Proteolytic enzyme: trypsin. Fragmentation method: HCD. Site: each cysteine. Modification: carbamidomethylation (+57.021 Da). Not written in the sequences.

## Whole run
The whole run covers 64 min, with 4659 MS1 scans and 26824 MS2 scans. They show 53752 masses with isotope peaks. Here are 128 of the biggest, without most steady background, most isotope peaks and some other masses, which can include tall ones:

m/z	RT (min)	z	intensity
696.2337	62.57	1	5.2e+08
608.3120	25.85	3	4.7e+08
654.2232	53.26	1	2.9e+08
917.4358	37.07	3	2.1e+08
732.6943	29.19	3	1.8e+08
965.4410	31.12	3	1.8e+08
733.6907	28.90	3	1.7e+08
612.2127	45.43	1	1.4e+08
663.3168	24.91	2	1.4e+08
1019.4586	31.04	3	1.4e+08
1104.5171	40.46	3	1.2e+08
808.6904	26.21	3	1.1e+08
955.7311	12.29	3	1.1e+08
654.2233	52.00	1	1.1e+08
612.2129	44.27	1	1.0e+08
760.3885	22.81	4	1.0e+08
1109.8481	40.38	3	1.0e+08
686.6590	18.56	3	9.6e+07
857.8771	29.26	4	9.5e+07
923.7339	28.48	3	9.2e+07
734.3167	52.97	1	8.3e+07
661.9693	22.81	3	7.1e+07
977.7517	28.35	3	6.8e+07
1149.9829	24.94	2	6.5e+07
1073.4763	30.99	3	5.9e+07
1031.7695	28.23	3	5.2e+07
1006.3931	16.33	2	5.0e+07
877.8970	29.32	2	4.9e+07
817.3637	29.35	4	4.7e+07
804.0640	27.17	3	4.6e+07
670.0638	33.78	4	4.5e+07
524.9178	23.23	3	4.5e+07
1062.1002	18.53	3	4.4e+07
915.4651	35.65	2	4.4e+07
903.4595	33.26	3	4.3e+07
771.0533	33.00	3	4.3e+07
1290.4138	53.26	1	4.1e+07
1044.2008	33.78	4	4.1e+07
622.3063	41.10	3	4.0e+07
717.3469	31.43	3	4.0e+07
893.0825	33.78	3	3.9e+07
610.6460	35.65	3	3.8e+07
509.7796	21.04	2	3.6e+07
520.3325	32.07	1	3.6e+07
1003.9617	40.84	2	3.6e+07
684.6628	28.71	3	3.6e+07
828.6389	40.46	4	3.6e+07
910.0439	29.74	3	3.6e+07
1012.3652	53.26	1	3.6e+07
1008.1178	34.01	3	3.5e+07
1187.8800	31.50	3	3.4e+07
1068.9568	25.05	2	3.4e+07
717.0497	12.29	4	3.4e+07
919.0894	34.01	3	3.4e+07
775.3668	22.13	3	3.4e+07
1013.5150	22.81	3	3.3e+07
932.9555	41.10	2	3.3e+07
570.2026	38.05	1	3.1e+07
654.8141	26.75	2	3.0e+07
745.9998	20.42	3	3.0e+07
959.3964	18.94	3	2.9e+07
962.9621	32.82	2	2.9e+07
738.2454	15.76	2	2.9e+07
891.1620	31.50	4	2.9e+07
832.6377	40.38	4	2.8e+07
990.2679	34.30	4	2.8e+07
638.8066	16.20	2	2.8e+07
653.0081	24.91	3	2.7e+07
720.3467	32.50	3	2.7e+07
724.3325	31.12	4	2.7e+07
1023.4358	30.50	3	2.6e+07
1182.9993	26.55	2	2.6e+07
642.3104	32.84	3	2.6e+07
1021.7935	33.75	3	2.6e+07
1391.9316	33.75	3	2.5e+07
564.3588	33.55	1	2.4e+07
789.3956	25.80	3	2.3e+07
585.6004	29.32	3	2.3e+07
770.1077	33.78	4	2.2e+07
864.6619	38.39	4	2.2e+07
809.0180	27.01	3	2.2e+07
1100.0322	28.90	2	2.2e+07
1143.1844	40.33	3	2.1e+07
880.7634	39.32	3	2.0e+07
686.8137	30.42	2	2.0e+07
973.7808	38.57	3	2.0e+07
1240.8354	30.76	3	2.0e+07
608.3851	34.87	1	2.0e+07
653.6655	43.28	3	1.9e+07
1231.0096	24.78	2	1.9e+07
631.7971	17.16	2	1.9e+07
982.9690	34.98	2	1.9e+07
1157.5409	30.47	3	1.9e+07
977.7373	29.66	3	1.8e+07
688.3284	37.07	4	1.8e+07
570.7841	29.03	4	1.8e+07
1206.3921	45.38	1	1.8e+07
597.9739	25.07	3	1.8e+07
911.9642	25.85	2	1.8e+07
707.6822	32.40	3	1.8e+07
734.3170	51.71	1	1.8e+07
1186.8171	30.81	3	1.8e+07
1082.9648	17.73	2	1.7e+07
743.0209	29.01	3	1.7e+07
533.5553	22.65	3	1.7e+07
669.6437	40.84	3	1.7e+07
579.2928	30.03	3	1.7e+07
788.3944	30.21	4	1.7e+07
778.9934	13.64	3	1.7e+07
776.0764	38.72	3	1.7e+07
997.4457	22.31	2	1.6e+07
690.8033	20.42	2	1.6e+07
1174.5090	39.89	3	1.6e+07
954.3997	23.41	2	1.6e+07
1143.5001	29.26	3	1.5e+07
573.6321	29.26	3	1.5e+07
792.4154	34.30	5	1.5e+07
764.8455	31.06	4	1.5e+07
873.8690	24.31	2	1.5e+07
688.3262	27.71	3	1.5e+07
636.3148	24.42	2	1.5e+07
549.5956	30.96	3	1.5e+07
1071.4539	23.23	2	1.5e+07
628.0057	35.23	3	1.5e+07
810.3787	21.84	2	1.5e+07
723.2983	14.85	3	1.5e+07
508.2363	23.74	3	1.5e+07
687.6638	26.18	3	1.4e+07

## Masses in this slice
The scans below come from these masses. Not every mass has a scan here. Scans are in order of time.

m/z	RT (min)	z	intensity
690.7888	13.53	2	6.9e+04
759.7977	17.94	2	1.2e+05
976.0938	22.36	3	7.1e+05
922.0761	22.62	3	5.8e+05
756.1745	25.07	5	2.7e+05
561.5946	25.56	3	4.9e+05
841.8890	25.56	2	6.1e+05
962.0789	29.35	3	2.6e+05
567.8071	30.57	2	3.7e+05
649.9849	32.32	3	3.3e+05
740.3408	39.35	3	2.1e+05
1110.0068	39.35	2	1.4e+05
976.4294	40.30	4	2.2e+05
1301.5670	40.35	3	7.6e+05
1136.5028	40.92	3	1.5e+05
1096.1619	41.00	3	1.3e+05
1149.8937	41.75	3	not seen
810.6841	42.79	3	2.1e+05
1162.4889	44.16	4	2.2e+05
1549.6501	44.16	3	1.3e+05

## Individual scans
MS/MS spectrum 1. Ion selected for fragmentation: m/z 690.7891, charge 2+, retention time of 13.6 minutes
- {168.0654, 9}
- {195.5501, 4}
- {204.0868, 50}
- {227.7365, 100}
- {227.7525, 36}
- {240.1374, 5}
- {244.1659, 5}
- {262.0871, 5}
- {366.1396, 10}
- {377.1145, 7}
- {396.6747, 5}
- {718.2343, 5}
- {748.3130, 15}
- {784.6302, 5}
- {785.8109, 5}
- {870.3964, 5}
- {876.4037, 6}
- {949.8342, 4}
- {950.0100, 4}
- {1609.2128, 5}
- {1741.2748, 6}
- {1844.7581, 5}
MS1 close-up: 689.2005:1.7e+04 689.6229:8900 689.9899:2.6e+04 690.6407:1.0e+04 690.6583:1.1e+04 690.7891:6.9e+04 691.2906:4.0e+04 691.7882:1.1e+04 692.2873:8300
Ion assignments:
244.17 y2+
748.31 y6+
876.40 y7+
262.09 b2+
377.11 b3+
366.14 y6-NH3++
Plausible peptides:
- TCDQKPCSCPK 99%

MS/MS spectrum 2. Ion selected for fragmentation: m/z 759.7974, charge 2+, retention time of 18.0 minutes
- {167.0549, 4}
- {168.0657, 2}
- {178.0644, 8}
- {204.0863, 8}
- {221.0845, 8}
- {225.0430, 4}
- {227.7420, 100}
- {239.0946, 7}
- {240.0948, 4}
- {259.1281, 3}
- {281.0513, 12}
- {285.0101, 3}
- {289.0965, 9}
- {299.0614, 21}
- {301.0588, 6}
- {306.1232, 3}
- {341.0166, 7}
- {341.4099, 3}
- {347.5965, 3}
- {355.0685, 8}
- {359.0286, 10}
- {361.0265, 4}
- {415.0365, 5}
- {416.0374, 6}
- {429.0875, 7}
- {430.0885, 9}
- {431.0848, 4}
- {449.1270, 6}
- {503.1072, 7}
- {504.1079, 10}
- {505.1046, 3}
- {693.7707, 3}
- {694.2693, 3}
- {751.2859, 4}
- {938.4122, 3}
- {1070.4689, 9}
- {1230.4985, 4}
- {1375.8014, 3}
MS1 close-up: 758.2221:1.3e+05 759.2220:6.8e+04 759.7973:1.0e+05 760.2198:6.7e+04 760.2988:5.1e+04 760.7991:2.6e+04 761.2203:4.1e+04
Ion assignments:
1230.50 y9+
289.10 b3+
751.29 parent-NH3++
Plausible peptides:
- CGAWGCFDEFNR 30%

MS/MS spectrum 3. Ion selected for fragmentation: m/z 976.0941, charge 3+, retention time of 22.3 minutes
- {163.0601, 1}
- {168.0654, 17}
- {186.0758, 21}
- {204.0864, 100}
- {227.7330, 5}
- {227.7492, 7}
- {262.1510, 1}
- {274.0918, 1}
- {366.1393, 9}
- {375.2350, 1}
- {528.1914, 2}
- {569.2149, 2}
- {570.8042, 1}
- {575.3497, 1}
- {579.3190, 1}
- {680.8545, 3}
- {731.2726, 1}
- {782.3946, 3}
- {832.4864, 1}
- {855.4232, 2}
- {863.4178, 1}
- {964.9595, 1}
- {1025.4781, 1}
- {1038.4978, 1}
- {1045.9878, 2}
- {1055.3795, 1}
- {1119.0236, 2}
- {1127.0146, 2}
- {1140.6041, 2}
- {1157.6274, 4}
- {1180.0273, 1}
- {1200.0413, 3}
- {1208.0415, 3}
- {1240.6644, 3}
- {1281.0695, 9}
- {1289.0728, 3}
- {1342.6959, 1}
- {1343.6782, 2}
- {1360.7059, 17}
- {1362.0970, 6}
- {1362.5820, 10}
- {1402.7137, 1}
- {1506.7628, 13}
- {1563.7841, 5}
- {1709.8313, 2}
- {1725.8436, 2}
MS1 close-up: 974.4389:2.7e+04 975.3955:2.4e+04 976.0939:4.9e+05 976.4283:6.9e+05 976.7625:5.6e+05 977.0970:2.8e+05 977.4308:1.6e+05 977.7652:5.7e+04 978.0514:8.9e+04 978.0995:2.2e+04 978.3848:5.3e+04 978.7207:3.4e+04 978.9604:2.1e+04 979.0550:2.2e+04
Ion assignments:
262.15 y2+
375.24 y3+
575.35 y5+
832.49 y8+
168.07 HexNAc-2H2O oxonium
186.08 HexNAc-H2O oxonium
204.09 HexNAc oxonium
366.14 HexHexNAc oxonium
528.19 Hex2HexNAc oxonium
579.32 Y0++
680.85 Y1++
782.39 Y2++
855.42 Y2+Fuc++
863.42 Y3++
1025.48 Y5++
1157.63 Y0+
1360.71 Y1+
1506.76 Y1+Fuc+
1563.78 Y2+
1709.83 Y2+Fuc+
1725.84 Y3+
Plausible peptides:
- NPN[Glycan:HexNAc4Hex5Fuc1]GTVTVISR 90%

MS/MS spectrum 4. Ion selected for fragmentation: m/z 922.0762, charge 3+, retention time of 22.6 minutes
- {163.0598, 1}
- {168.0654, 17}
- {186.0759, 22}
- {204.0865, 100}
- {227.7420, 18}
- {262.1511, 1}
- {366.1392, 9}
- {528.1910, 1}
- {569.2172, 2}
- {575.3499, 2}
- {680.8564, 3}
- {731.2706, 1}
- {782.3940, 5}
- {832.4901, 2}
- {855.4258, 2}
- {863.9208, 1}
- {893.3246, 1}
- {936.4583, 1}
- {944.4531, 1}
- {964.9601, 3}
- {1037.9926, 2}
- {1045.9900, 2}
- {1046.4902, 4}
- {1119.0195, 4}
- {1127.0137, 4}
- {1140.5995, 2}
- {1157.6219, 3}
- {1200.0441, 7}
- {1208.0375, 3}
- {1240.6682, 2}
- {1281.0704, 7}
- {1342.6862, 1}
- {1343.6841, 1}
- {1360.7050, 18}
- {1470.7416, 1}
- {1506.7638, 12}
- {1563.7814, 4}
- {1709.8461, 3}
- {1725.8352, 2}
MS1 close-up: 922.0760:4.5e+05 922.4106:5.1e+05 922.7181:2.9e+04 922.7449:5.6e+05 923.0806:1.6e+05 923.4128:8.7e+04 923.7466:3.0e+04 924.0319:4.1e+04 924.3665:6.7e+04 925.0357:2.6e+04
Ion assignments:
262.15 y2+
575.35 y5+
832.49 y8+
168.07 HexNAc-2H2O oxonium
186.08 HexNAc-H2O oxonium
204.09 HexNAc oxonium
366.14 HexHexNAc oxonium
528.19 Hex2HexNAc oxonium
680.86 Y1++
782.39 Y2++
855.43 Y2+Fuc++
944.45 Y4++
1157.62 Y0+
1360.71 Y1+
1506.76 Y1+Fuc+
1563.78 Y2+
1709.85 Y2+Fuc+
1725.84 Y3+
Plausible peptides:
- NPN[Glycan:HexNAc4Hex4Fuc1]GTVTVISR 90%

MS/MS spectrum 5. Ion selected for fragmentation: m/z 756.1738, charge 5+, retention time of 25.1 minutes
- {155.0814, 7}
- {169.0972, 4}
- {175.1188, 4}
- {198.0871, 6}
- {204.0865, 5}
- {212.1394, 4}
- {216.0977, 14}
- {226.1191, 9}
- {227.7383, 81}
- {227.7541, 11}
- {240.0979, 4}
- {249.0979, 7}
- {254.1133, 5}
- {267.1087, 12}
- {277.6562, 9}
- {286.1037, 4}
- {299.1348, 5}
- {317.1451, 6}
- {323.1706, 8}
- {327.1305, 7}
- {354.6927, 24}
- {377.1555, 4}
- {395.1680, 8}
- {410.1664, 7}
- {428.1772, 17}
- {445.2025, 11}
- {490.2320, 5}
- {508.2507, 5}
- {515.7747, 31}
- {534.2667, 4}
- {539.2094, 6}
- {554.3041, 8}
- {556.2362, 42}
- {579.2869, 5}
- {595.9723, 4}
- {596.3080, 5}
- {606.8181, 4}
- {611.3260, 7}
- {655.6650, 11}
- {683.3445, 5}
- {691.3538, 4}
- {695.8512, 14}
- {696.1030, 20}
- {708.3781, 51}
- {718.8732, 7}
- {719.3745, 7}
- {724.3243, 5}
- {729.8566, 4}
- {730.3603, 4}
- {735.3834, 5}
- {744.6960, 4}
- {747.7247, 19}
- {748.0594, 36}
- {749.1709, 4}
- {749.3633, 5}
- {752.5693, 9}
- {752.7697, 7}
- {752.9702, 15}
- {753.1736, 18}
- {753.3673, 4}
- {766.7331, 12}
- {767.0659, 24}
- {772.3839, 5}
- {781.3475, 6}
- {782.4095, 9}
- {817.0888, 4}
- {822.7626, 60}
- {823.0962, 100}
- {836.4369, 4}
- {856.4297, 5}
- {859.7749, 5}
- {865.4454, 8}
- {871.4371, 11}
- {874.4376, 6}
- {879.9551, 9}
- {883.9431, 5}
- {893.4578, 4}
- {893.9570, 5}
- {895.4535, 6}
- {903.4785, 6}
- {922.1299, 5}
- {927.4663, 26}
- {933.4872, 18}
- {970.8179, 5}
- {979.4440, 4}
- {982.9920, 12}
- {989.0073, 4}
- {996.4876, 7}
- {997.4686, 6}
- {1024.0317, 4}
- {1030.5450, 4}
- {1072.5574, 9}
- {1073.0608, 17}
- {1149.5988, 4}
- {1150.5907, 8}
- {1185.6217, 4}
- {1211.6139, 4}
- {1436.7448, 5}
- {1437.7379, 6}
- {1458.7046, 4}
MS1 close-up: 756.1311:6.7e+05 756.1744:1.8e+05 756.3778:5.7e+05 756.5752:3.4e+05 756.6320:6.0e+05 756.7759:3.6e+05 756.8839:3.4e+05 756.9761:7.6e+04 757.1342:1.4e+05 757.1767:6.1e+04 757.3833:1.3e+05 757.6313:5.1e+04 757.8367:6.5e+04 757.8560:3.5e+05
Ion assignments:
893.46 y17++
595.97 y17+++
871.44 y25+++
927.47 y27+++
730.36 y35^5
267.11 b2+
395.17 b3+
198.09 b3++
508.25 b4+
579.29 b5+
997.47 b9+
922.13 b26+++
249.10 b2-H2O+
377.16 b3-H2O+
749.36 b7-H2O+
979.44 b9-H2O+
752.57 parent-H2O^5
752.77 parent-NH3^5
596.31 y17+++ iso1
752.97 parent-NH3^5 iso1
753.17 parent-NH3^5 iso2
753.37 parent-NH3^5 iso3
893.96 y17++ iso1
Plausible peptides:
- EHQLASTTEPASSSRPPSQPPVPRPEHCEGAAAGLK 60%

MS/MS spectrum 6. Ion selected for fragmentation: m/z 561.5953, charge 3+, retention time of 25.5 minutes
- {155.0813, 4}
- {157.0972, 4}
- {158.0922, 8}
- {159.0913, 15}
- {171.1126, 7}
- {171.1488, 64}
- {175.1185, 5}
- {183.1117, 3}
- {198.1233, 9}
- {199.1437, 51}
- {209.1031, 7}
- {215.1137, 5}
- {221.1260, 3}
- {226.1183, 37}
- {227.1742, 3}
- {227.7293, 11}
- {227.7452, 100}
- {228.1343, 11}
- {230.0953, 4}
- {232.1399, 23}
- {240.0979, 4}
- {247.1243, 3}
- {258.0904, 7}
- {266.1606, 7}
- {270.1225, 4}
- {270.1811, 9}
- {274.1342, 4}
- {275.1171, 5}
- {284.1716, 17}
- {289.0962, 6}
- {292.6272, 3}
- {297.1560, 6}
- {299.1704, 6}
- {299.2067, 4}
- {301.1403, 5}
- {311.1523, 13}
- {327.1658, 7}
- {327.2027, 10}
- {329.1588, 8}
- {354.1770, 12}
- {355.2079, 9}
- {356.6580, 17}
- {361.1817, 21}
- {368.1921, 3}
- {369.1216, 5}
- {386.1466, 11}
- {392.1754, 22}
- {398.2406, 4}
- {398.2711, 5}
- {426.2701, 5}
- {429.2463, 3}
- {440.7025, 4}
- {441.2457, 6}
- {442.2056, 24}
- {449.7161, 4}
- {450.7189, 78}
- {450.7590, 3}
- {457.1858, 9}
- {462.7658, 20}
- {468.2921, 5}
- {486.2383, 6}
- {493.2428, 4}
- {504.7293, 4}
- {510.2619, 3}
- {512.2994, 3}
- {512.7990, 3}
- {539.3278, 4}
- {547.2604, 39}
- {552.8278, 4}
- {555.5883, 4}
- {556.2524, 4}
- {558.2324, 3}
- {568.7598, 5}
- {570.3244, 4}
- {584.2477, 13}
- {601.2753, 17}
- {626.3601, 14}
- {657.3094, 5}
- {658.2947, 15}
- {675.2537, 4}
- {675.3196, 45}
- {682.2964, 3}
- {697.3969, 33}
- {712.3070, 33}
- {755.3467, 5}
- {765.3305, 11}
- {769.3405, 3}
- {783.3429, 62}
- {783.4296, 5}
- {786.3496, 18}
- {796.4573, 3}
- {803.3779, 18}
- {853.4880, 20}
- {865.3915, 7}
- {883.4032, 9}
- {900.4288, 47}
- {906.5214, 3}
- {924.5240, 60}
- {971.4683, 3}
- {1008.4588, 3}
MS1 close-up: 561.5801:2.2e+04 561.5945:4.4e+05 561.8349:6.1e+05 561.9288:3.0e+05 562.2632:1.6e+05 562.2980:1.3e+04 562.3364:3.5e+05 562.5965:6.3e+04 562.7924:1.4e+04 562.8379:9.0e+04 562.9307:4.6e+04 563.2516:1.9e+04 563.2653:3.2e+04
Ion assignments:
175.12 y1+
232.14 y2+
361.18 y3+
547.26 y4+
274.13 y4++
675.32 y5+
803.38 y6+
900.43 y7+
450.72 y7++
971.47 y8+
486.24 y8++
327.17 b3+
584.25 b5+
712.31 b6+
783.34 b7+
1008.46 b9+
158.09 y1-NH3+
215.11 y2-NH3+
657.31 y5-H2O+
658.29 y5-NH3+
329.16 y5-H2O++
786.35 y6-NH3+
883.40 y7-NH3+
442.21 y7-NH3++
765.33 b7-H2O+
171.11 a2+
299.17 a3+
556.25 a5+
755.35 a7+
555.59 parent-H2O+++
198.12 internal PQ-CO
226.12 internal PQ
230.10 internal PC-CO
258.09 internal PC
289.10 internal CQ
297.16 internal QAP
354.18 internal PQQ
386.15 internal QPC
457.19 internal PCQA
682.30 internal PQPCQA
159.09 immonium W
Plausible peptides:
- TPQPCQAPQQWEGR 99%

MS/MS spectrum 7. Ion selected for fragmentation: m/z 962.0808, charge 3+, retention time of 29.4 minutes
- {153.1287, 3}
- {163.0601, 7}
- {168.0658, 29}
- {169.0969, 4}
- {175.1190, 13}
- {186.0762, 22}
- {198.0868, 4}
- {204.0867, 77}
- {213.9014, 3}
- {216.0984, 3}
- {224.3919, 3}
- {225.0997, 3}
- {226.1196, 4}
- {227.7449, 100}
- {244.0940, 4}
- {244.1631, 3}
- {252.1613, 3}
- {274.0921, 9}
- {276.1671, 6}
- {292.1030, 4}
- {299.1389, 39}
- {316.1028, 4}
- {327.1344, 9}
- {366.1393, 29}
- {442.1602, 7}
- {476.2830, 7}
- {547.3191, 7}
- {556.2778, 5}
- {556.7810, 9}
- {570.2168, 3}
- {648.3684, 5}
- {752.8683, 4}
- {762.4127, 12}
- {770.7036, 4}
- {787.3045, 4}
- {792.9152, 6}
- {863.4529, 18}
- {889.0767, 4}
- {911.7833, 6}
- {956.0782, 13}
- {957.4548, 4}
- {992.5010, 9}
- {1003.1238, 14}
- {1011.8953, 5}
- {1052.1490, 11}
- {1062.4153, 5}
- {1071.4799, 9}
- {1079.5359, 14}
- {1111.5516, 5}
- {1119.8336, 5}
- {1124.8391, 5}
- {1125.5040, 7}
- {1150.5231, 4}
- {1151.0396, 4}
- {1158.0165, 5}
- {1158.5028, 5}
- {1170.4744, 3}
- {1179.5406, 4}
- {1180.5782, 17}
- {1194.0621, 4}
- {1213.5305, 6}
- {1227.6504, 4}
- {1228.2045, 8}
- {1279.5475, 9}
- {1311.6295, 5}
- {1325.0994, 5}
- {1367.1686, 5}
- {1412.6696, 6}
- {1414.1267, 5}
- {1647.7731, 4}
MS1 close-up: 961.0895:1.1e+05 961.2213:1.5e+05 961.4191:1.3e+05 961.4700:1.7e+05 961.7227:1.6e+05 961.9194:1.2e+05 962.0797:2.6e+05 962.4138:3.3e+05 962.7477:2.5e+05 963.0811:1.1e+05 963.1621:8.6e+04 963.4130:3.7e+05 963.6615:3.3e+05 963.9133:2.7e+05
Ion assignments:
175.12 y1+
276.17 y2+
476.28 y4+
547.32 y5+
648.37 y6+
762.41 y7+
863.45 y8+
992.50 y9+
1079.54 y10+
1180.58 y11+
1311.63 y12+
1412.67 y13+
1158.02 y21++
1279.55 y23++
327.13 b2+
442.16 b3+
570.22 b4+
787.30 b13++
1213.53 y22-NH3++
299.14 a2+
956.08 parent-H2O+++
Plausible peptides:
- YYDQAEDESHSFTMTSETNTATVTR 99%

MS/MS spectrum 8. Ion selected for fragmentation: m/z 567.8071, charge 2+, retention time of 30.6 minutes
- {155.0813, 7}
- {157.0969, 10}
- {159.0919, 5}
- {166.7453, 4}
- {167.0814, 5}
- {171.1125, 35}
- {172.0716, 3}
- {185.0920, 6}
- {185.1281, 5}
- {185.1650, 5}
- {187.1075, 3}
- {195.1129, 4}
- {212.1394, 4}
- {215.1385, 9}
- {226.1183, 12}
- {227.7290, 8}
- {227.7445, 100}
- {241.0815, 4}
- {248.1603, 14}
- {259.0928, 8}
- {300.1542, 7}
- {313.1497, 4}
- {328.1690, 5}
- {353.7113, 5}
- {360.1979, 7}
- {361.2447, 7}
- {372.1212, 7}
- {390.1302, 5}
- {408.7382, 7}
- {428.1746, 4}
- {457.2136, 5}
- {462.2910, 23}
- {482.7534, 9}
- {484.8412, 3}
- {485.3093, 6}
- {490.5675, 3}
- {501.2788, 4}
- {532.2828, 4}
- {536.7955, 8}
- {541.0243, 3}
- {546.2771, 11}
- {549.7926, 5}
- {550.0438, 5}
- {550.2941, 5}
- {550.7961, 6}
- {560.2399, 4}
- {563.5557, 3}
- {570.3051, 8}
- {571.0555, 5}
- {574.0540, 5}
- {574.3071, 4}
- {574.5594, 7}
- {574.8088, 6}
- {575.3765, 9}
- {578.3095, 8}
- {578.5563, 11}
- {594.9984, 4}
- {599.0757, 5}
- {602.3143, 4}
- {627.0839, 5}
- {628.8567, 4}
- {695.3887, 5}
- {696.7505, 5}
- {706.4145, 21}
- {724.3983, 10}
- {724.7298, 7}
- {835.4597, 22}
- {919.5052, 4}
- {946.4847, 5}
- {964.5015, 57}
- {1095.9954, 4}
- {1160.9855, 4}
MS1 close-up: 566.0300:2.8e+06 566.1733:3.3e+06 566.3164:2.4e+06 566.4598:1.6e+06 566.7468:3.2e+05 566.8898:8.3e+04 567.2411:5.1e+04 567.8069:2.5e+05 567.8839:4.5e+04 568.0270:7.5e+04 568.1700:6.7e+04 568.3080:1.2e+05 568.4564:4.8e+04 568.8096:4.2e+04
Ion assignments:
248.16 y2+
361.24 y3+
462.29 y4+
575.38 y5+
706.41 y6+
353.71 y6++
835.46 y7+
964.50 y8+
482.75 y8++
532.28 y9++
171.11 b2+
300.15 b3+
560.24 b5+
946.48 y8-H2O+
372.12 internal EEM-H2O
390.13 internal EEM
Plausible peptides:
- AVEEMITITK 99%

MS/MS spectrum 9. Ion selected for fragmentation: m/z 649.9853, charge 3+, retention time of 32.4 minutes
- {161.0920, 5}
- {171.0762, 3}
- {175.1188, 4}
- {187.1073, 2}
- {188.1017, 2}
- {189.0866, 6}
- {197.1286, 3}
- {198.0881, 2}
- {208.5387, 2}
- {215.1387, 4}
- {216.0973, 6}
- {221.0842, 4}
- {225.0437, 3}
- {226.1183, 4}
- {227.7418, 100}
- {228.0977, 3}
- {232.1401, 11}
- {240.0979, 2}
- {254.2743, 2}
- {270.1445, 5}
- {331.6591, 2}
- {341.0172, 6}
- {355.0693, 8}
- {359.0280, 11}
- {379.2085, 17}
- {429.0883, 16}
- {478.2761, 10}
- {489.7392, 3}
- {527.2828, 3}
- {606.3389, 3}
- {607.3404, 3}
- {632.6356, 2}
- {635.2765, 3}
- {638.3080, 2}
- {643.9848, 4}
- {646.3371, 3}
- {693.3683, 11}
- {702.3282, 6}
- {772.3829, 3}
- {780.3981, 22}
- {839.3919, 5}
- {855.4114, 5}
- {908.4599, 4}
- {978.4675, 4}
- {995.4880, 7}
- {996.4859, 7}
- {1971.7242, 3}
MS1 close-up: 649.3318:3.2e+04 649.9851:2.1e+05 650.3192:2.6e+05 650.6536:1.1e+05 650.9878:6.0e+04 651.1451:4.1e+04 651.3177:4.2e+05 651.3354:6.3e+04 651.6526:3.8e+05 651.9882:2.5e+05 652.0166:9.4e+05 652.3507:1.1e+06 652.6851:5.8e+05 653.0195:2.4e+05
Ion assignments:
175.12 y1+
232.14 y2+
379.21 y3+
478.28 y4+
606.34 y5+
693.37 y6+
780.40 y7+
908.46 y8+
995.49 y9+
702.33 y13++
189.09 b2+
646.34 b7+
978.47 y9-NH3+
489.74 y9-NH3++
171.08 b2-H2O+
270.14 b3-H2O+
527.28 b6-H2O+
772.38 b9-H2O+
161.09 a2+
643.98 parent-H2O+++
996.49 y9+ iso1
Plausible peptides:
- TSVGSITSGYSQSSQVFGR 99%

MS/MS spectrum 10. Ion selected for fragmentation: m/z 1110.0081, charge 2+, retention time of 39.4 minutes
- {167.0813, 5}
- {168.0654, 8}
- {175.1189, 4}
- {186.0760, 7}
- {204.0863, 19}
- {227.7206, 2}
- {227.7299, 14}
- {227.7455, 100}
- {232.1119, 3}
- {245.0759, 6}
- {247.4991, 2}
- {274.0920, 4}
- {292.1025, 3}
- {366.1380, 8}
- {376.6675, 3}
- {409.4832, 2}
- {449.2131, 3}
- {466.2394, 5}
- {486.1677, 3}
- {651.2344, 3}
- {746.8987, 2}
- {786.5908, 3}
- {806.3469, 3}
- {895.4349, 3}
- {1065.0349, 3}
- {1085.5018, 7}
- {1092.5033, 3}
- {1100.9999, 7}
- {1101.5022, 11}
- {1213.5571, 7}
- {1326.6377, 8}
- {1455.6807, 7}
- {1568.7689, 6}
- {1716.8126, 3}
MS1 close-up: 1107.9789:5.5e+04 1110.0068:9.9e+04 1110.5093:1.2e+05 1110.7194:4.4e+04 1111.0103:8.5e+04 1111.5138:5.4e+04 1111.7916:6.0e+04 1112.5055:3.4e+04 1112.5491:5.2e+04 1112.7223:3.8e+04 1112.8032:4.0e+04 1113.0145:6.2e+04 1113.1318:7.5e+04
Ion assignments:
175.12 y1+
466.24 y3+
1085.50 y9+
1213.56 y10+
1326.64 y11+
1455.68 y12+
1568.77 y13+
651.23 b5+
449.21 y3-NH3+
486.17 b4-H2O+
232.11 a2+
1101.00 parent-H2O++
1101.50 parent-NH3++
Plausible peptides:
- QMDEFIEIQSSTGTWYQR 90%

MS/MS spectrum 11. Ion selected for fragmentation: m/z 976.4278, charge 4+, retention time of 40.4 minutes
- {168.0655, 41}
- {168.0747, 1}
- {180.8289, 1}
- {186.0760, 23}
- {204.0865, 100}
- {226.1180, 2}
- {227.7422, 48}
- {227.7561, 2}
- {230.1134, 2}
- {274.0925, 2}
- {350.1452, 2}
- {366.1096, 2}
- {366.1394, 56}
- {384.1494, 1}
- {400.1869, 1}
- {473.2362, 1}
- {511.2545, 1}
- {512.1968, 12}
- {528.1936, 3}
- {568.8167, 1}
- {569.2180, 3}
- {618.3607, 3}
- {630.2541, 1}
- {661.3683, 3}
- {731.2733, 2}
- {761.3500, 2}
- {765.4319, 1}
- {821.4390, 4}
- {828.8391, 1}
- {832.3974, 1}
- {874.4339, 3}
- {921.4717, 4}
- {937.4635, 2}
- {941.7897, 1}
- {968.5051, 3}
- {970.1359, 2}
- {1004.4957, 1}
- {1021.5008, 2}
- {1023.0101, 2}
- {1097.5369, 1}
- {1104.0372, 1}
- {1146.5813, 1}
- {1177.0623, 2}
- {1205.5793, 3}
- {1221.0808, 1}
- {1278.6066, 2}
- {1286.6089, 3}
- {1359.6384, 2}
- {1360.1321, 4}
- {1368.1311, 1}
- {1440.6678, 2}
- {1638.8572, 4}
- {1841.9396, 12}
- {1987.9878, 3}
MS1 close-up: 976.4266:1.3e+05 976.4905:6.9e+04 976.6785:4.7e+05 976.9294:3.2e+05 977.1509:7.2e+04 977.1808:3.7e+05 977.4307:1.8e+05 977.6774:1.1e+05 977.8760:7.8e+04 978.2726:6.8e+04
Ion assignments:
618.36 y5+
765.43 y6+
761.35 b7+
874.43 b8+
1021.50 b9+
630.25 b6-H2O+
168.07 HexNAc-2H2O oxonium
186.08 HexNAc-H2O oxonium
204.09 HexNAc oxonium
366.14 HexHexNAc oxonium
512.20 HexHexNAcFuc oxonium
528.19 Hex2HexNAc oxonium
921.47 Y1++
1023.01 Y2++
1104.04 Y3++
1638.86 Y0+
1841.94 Y1+
1987.99 Y1+Fuc+
230.11 internal TQ
Plausible peptides:
- MTQESALIFPFLNK, glycosylated (about 2264 Da of glycan, composition uncertain) 90%

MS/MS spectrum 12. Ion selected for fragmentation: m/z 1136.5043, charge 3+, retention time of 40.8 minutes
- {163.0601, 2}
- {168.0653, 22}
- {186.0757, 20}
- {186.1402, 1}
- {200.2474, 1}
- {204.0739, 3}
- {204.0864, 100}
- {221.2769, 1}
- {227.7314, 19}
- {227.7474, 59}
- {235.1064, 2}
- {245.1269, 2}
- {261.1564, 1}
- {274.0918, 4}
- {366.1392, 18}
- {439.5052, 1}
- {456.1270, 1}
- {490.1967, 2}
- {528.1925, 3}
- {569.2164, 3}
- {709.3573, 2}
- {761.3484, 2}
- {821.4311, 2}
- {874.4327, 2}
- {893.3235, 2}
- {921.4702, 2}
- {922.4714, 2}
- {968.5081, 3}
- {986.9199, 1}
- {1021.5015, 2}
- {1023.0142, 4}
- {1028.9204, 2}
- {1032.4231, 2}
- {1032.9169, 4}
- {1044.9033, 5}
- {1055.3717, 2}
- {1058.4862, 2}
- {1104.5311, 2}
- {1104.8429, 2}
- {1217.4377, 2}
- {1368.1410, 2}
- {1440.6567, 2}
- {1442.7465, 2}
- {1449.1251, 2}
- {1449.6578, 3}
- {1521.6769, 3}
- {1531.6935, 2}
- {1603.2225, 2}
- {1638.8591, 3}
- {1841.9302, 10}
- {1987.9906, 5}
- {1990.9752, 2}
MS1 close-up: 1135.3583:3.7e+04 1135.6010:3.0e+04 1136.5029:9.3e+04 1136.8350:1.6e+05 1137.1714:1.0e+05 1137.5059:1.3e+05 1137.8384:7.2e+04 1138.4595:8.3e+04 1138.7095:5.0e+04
Ion assignments:
261.16 y2+
490.20 b4+
761.35 b7+
874.43 b8+
1021.50 b9+
168.07 HexNAc-2H2O oxonium
186.08 HexNAc-H2O oxonium
204.09 HexNAc oxonium
366.14 HexHexNAc oxonium
528.19 Hex2HexNAc oxonium
921.47 Y1++
1023.01 Y2++
1638.86 Y0+
1841.93 Y1+
1987.99 Y1+Fuc+
245.13 internal FP
Plausible peptides:
- MTQESALIFPFLN[Glycan:HexNAc4Hex5Fuc1]K 90%

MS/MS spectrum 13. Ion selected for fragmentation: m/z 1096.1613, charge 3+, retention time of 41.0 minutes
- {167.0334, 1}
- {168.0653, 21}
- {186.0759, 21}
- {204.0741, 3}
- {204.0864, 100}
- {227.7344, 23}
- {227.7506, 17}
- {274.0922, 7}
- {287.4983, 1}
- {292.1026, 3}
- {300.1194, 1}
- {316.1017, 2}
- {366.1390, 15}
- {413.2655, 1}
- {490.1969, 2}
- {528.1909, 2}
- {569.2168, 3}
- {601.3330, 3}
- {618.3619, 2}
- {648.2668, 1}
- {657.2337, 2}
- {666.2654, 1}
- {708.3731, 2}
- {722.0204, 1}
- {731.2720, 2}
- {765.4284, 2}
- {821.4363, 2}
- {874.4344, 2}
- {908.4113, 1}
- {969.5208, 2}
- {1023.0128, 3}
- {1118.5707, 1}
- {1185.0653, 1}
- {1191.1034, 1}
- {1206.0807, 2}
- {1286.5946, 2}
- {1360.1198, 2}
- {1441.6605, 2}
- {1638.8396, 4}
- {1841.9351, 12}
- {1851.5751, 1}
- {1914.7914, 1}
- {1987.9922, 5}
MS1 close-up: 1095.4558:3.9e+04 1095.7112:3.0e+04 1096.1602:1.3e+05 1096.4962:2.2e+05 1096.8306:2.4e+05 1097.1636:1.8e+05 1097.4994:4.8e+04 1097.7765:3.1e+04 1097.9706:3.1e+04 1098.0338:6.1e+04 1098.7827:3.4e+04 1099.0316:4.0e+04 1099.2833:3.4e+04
Ion assignments:
618.36 y5+
765.43 y6+
490.20 b4+
648.27 b6+
874.43 b8+
601.33 y5-NH3+
168.07 HexNAc-2H2O oxonium
186.08 HexNAc-H2O oxonium
204.09 HexNAc oxonium
366.14 HexHexNAc oxonium
528.19 Hex2HexNAc oxonium
1023.01 Y2++
1185.07 Y4++
1841.94 Y1+
1987.99 Y1+Fuc+
Plausible peptides:
- MTQESALIFPFLNK plus an N-glycan near 1648 Da; its composition is open 90%

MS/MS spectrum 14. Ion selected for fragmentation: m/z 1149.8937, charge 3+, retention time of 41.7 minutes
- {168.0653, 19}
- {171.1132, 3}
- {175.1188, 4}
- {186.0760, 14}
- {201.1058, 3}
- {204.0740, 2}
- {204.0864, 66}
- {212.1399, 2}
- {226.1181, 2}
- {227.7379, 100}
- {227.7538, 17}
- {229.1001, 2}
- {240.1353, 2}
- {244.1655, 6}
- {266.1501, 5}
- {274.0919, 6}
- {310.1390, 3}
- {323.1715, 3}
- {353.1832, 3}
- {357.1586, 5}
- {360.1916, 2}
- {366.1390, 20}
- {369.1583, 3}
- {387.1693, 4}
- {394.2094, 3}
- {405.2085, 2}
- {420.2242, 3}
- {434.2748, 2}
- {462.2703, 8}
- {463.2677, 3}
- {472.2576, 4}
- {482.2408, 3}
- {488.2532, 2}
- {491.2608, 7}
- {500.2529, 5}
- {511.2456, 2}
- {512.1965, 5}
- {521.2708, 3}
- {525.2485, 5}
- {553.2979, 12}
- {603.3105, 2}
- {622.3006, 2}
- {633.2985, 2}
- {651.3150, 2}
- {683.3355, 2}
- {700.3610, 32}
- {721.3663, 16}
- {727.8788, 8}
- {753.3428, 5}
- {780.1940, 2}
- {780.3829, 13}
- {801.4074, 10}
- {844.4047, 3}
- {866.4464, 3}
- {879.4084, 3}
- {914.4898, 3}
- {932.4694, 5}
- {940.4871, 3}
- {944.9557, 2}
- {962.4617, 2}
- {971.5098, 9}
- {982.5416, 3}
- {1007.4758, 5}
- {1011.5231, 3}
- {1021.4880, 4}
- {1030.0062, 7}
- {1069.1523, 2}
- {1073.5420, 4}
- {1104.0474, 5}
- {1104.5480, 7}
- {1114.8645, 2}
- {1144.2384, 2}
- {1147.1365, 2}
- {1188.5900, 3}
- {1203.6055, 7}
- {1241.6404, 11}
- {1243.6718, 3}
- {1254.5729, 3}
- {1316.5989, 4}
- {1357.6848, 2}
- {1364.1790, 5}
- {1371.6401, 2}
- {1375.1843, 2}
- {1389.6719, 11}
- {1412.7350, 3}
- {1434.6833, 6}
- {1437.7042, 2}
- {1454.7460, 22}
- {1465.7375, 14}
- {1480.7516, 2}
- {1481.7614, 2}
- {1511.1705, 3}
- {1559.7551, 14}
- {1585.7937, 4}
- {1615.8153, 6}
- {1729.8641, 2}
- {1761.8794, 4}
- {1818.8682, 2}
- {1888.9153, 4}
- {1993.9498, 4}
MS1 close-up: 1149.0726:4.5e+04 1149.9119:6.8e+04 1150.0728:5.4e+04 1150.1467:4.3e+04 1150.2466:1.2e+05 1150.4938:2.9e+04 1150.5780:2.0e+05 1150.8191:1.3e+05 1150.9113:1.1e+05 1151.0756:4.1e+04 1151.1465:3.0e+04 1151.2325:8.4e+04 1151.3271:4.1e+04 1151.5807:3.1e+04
Ion assignments:
244.17 y2+
553.30 y5+
1007.48 y8+
1203.61 y10+
1559.76 y13+
780.38 y13++
1729.86 y15+
1030.01 y18++
962.46 b8+
1389.67 b12+
1888.92 b17+
1021.49 y18-NH3++
353.18 b3-NH3+
Plausible peptides:
- QQLQSTFEGQEIPMTGIPMQPVYQYPPDPK 90%
Probably co-isolated: GAMPPAPVPPGTPAPPGPAAMMPDGTLGLTPPTTER (3+), giving y1+ 175.12, b4+ 357.16, y3+ 405.21, b6+ 525.25, y5+ 603.31, b7+ 622.30, y6+ 700.36, b8+ 721.37, y7+ 801.41, y8+ 914.49, y9+ 971.51, b12+ 1073.54, b14+ 1241.64, y14+ 1454.75, y15+ 1585.79

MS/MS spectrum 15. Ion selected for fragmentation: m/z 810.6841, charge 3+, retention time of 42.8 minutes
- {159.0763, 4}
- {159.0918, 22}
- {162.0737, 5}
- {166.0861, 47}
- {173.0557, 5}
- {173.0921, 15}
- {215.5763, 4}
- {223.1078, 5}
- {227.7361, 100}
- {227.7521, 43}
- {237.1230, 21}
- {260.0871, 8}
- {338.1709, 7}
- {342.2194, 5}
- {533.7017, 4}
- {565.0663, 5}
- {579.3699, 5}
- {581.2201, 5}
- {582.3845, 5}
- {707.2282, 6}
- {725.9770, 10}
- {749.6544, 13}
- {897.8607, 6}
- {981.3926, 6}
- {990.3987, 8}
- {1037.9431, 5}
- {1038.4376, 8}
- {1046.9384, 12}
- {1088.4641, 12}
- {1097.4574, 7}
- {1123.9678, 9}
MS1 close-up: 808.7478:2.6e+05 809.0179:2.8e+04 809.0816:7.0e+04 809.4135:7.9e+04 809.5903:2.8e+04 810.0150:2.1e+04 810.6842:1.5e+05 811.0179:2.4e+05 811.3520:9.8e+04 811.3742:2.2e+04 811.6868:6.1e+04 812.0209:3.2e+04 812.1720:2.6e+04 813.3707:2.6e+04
Ion assignments:
166.09 y1+
237.12 y2+
338.17 y3+
173.06 b2+
260.09 b3+
581.22 b6+
990.40 b19++
1046.94 b20++
1097.46 b21++
981.39 b19-H2O++
1037.94 b20-H2O++
1088.46 b21-H2O++
1123.97 b22-H2O++
159.08 internal SA
173.09 internal TA
159.09 immonium W
1038.44 b20-H2O++ iso1
Plausible peptides:
- DGSYSAFGDHNGQGQGNTWLTAF 90%

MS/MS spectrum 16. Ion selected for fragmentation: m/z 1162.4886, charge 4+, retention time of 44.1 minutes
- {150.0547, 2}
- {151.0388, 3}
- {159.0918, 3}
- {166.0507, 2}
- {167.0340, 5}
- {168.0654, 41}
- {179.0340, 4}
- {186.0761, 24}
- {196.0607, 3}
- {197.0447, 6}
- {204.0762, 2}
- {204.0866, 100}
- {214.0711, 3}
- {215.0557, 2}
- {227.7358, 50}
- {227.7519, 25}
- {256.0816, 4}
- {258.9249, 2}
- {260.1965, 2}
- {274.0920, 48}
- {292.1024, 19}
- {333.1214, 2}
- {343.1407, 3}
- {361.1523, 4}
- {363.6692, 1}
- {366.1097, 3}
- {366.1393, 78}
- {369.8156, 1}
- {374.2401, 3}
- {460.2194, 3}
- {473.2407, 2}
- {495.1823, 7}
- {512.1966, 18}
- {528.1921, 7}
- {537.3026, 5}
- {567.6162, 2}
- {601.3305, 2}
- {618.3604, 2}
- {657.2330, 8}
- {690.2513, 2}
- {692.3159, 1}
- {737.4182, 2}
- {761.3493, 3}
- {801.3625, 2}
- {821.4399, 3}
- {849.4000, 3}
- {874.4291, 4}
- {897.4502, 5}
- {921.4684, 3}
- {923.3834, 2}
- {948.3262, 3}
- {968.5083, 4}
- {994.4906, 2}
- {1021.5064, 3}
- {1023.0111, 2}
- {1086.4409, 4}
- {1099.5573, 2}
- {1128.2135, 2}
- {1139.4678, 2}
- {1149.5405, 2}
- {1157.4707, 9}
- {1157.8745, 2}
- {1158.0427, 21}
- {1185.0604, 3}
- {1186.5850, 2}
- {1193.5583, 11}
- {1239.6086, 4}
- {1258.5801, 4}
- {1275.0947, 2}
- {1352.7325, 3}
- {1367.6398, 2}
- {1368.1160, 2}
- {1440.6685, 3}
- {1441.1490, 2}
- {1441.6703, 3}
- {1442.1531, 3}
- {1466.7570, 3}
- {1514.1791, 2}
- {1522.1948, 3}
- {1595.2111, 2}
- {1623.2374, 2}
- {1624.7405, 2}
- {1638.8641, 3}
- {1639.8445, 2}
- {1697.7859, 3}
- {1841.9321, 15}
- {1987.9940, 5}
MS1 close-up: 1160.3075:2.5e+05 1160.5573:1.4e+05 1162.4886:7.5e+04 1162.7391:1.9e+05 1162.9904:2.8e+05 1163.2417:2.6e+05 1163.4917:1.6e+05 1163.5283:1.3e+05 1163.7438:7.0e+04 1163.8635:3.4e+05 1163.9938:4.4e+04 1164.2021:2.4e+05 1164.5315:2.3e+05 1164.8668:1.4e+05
Ion assignments:
374.24 y3+
618.36 y5+
361.15 b3+
761.35 b7+
874.43 b8+
1021.51 b9+
601.33 y5-NH3+
343.14 b3-H2O+
168.07 HexNAc-2H2O oxonium
186.08 HexNAc-H2O oxonium
204.09 HexNAc oxonium
274.09 NeuAc-H2O oxonium
292.10 NeuAc oxonium
366.14 HexHexNAc oxonium
512.20 HexHexNAcFuc oxonium
528.19 Hex2HexNAc oxonium
657.23 HexHexNAcNeuAc oxonium
921.47 Y1++
994.49 Y1+Fuc++
1023.01 Y2++
1185.06 Y4++
1638.86 Y0+
1841.93 Y1+
1987.99 Y1+Fuc+
Plausible peptides:
- MTQESALIFPFLN[Glycan:HexNAc5Hex6Fuc1NeuAc3]K at M+1 90%

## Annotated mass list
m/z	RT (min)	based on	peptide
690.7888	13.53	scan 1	TCDQKPCSCPK
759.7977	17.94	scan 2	CGAWGCFDEFNR (only a guess)
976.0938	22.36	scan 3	NPN[Glycan:HexNAc4Hex5Fuc1]GTVTVISR
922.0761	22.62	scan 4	NPN[Glycan:HexNAc4Hex4Fuc1]GTVTVISR
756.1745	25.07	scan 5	EHQLASTTEPASSSRPPSQPPVPRPEHCEGAAAGLK (uncertain)
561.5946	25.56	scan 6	TPQPCQAPQQWEGR
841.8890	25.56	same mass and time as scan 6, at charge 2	TPQPCQAPQQWEGR
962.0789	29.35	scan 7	YYDQAEDESHSFTMTSETNTATVTR
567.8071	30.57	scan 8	AVEEMITITK
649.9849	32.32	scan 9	TSVGSITSGYSQSSQVFGR
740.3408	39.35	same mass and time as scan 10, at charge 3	QMDEFIEIQSSTGTWYQR
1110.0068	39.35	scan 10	QMDEFIEIQSSTGTWYQR
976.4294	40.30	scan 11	MTQESALIFPFLNK with an N-glycan of about 2264 Da, composition not settled
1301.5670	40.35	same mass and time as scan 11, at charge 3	MTQESALIFPFLNK plus an N-glycan near 2264 Da; its composition is open
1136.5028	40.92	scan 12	MTQESALIFPFLN[Glycan:HexNAc4Hex5Fuc1]K
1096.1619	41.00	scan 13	MTQESALIFPFLNK, glycosylated (about 1648 Da of glycan, composition uncertain)
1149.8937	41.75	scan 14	QQLQSTFEGQEIPMTGIPMQPVYQYPPDPK
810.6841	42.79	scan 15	DGSYSAFGDHNGQGQGNTWLTAF
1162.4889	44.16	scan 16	MTQESALIFPFLN[Glycan:HexNAc5Hex6Fuc1NeuAc3]K at M+1
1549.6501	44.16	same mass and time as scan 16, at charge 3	MTQESALIFPFLN[Glycan:HexNAc5Hex6Fuc1NeuAc3]K at M+1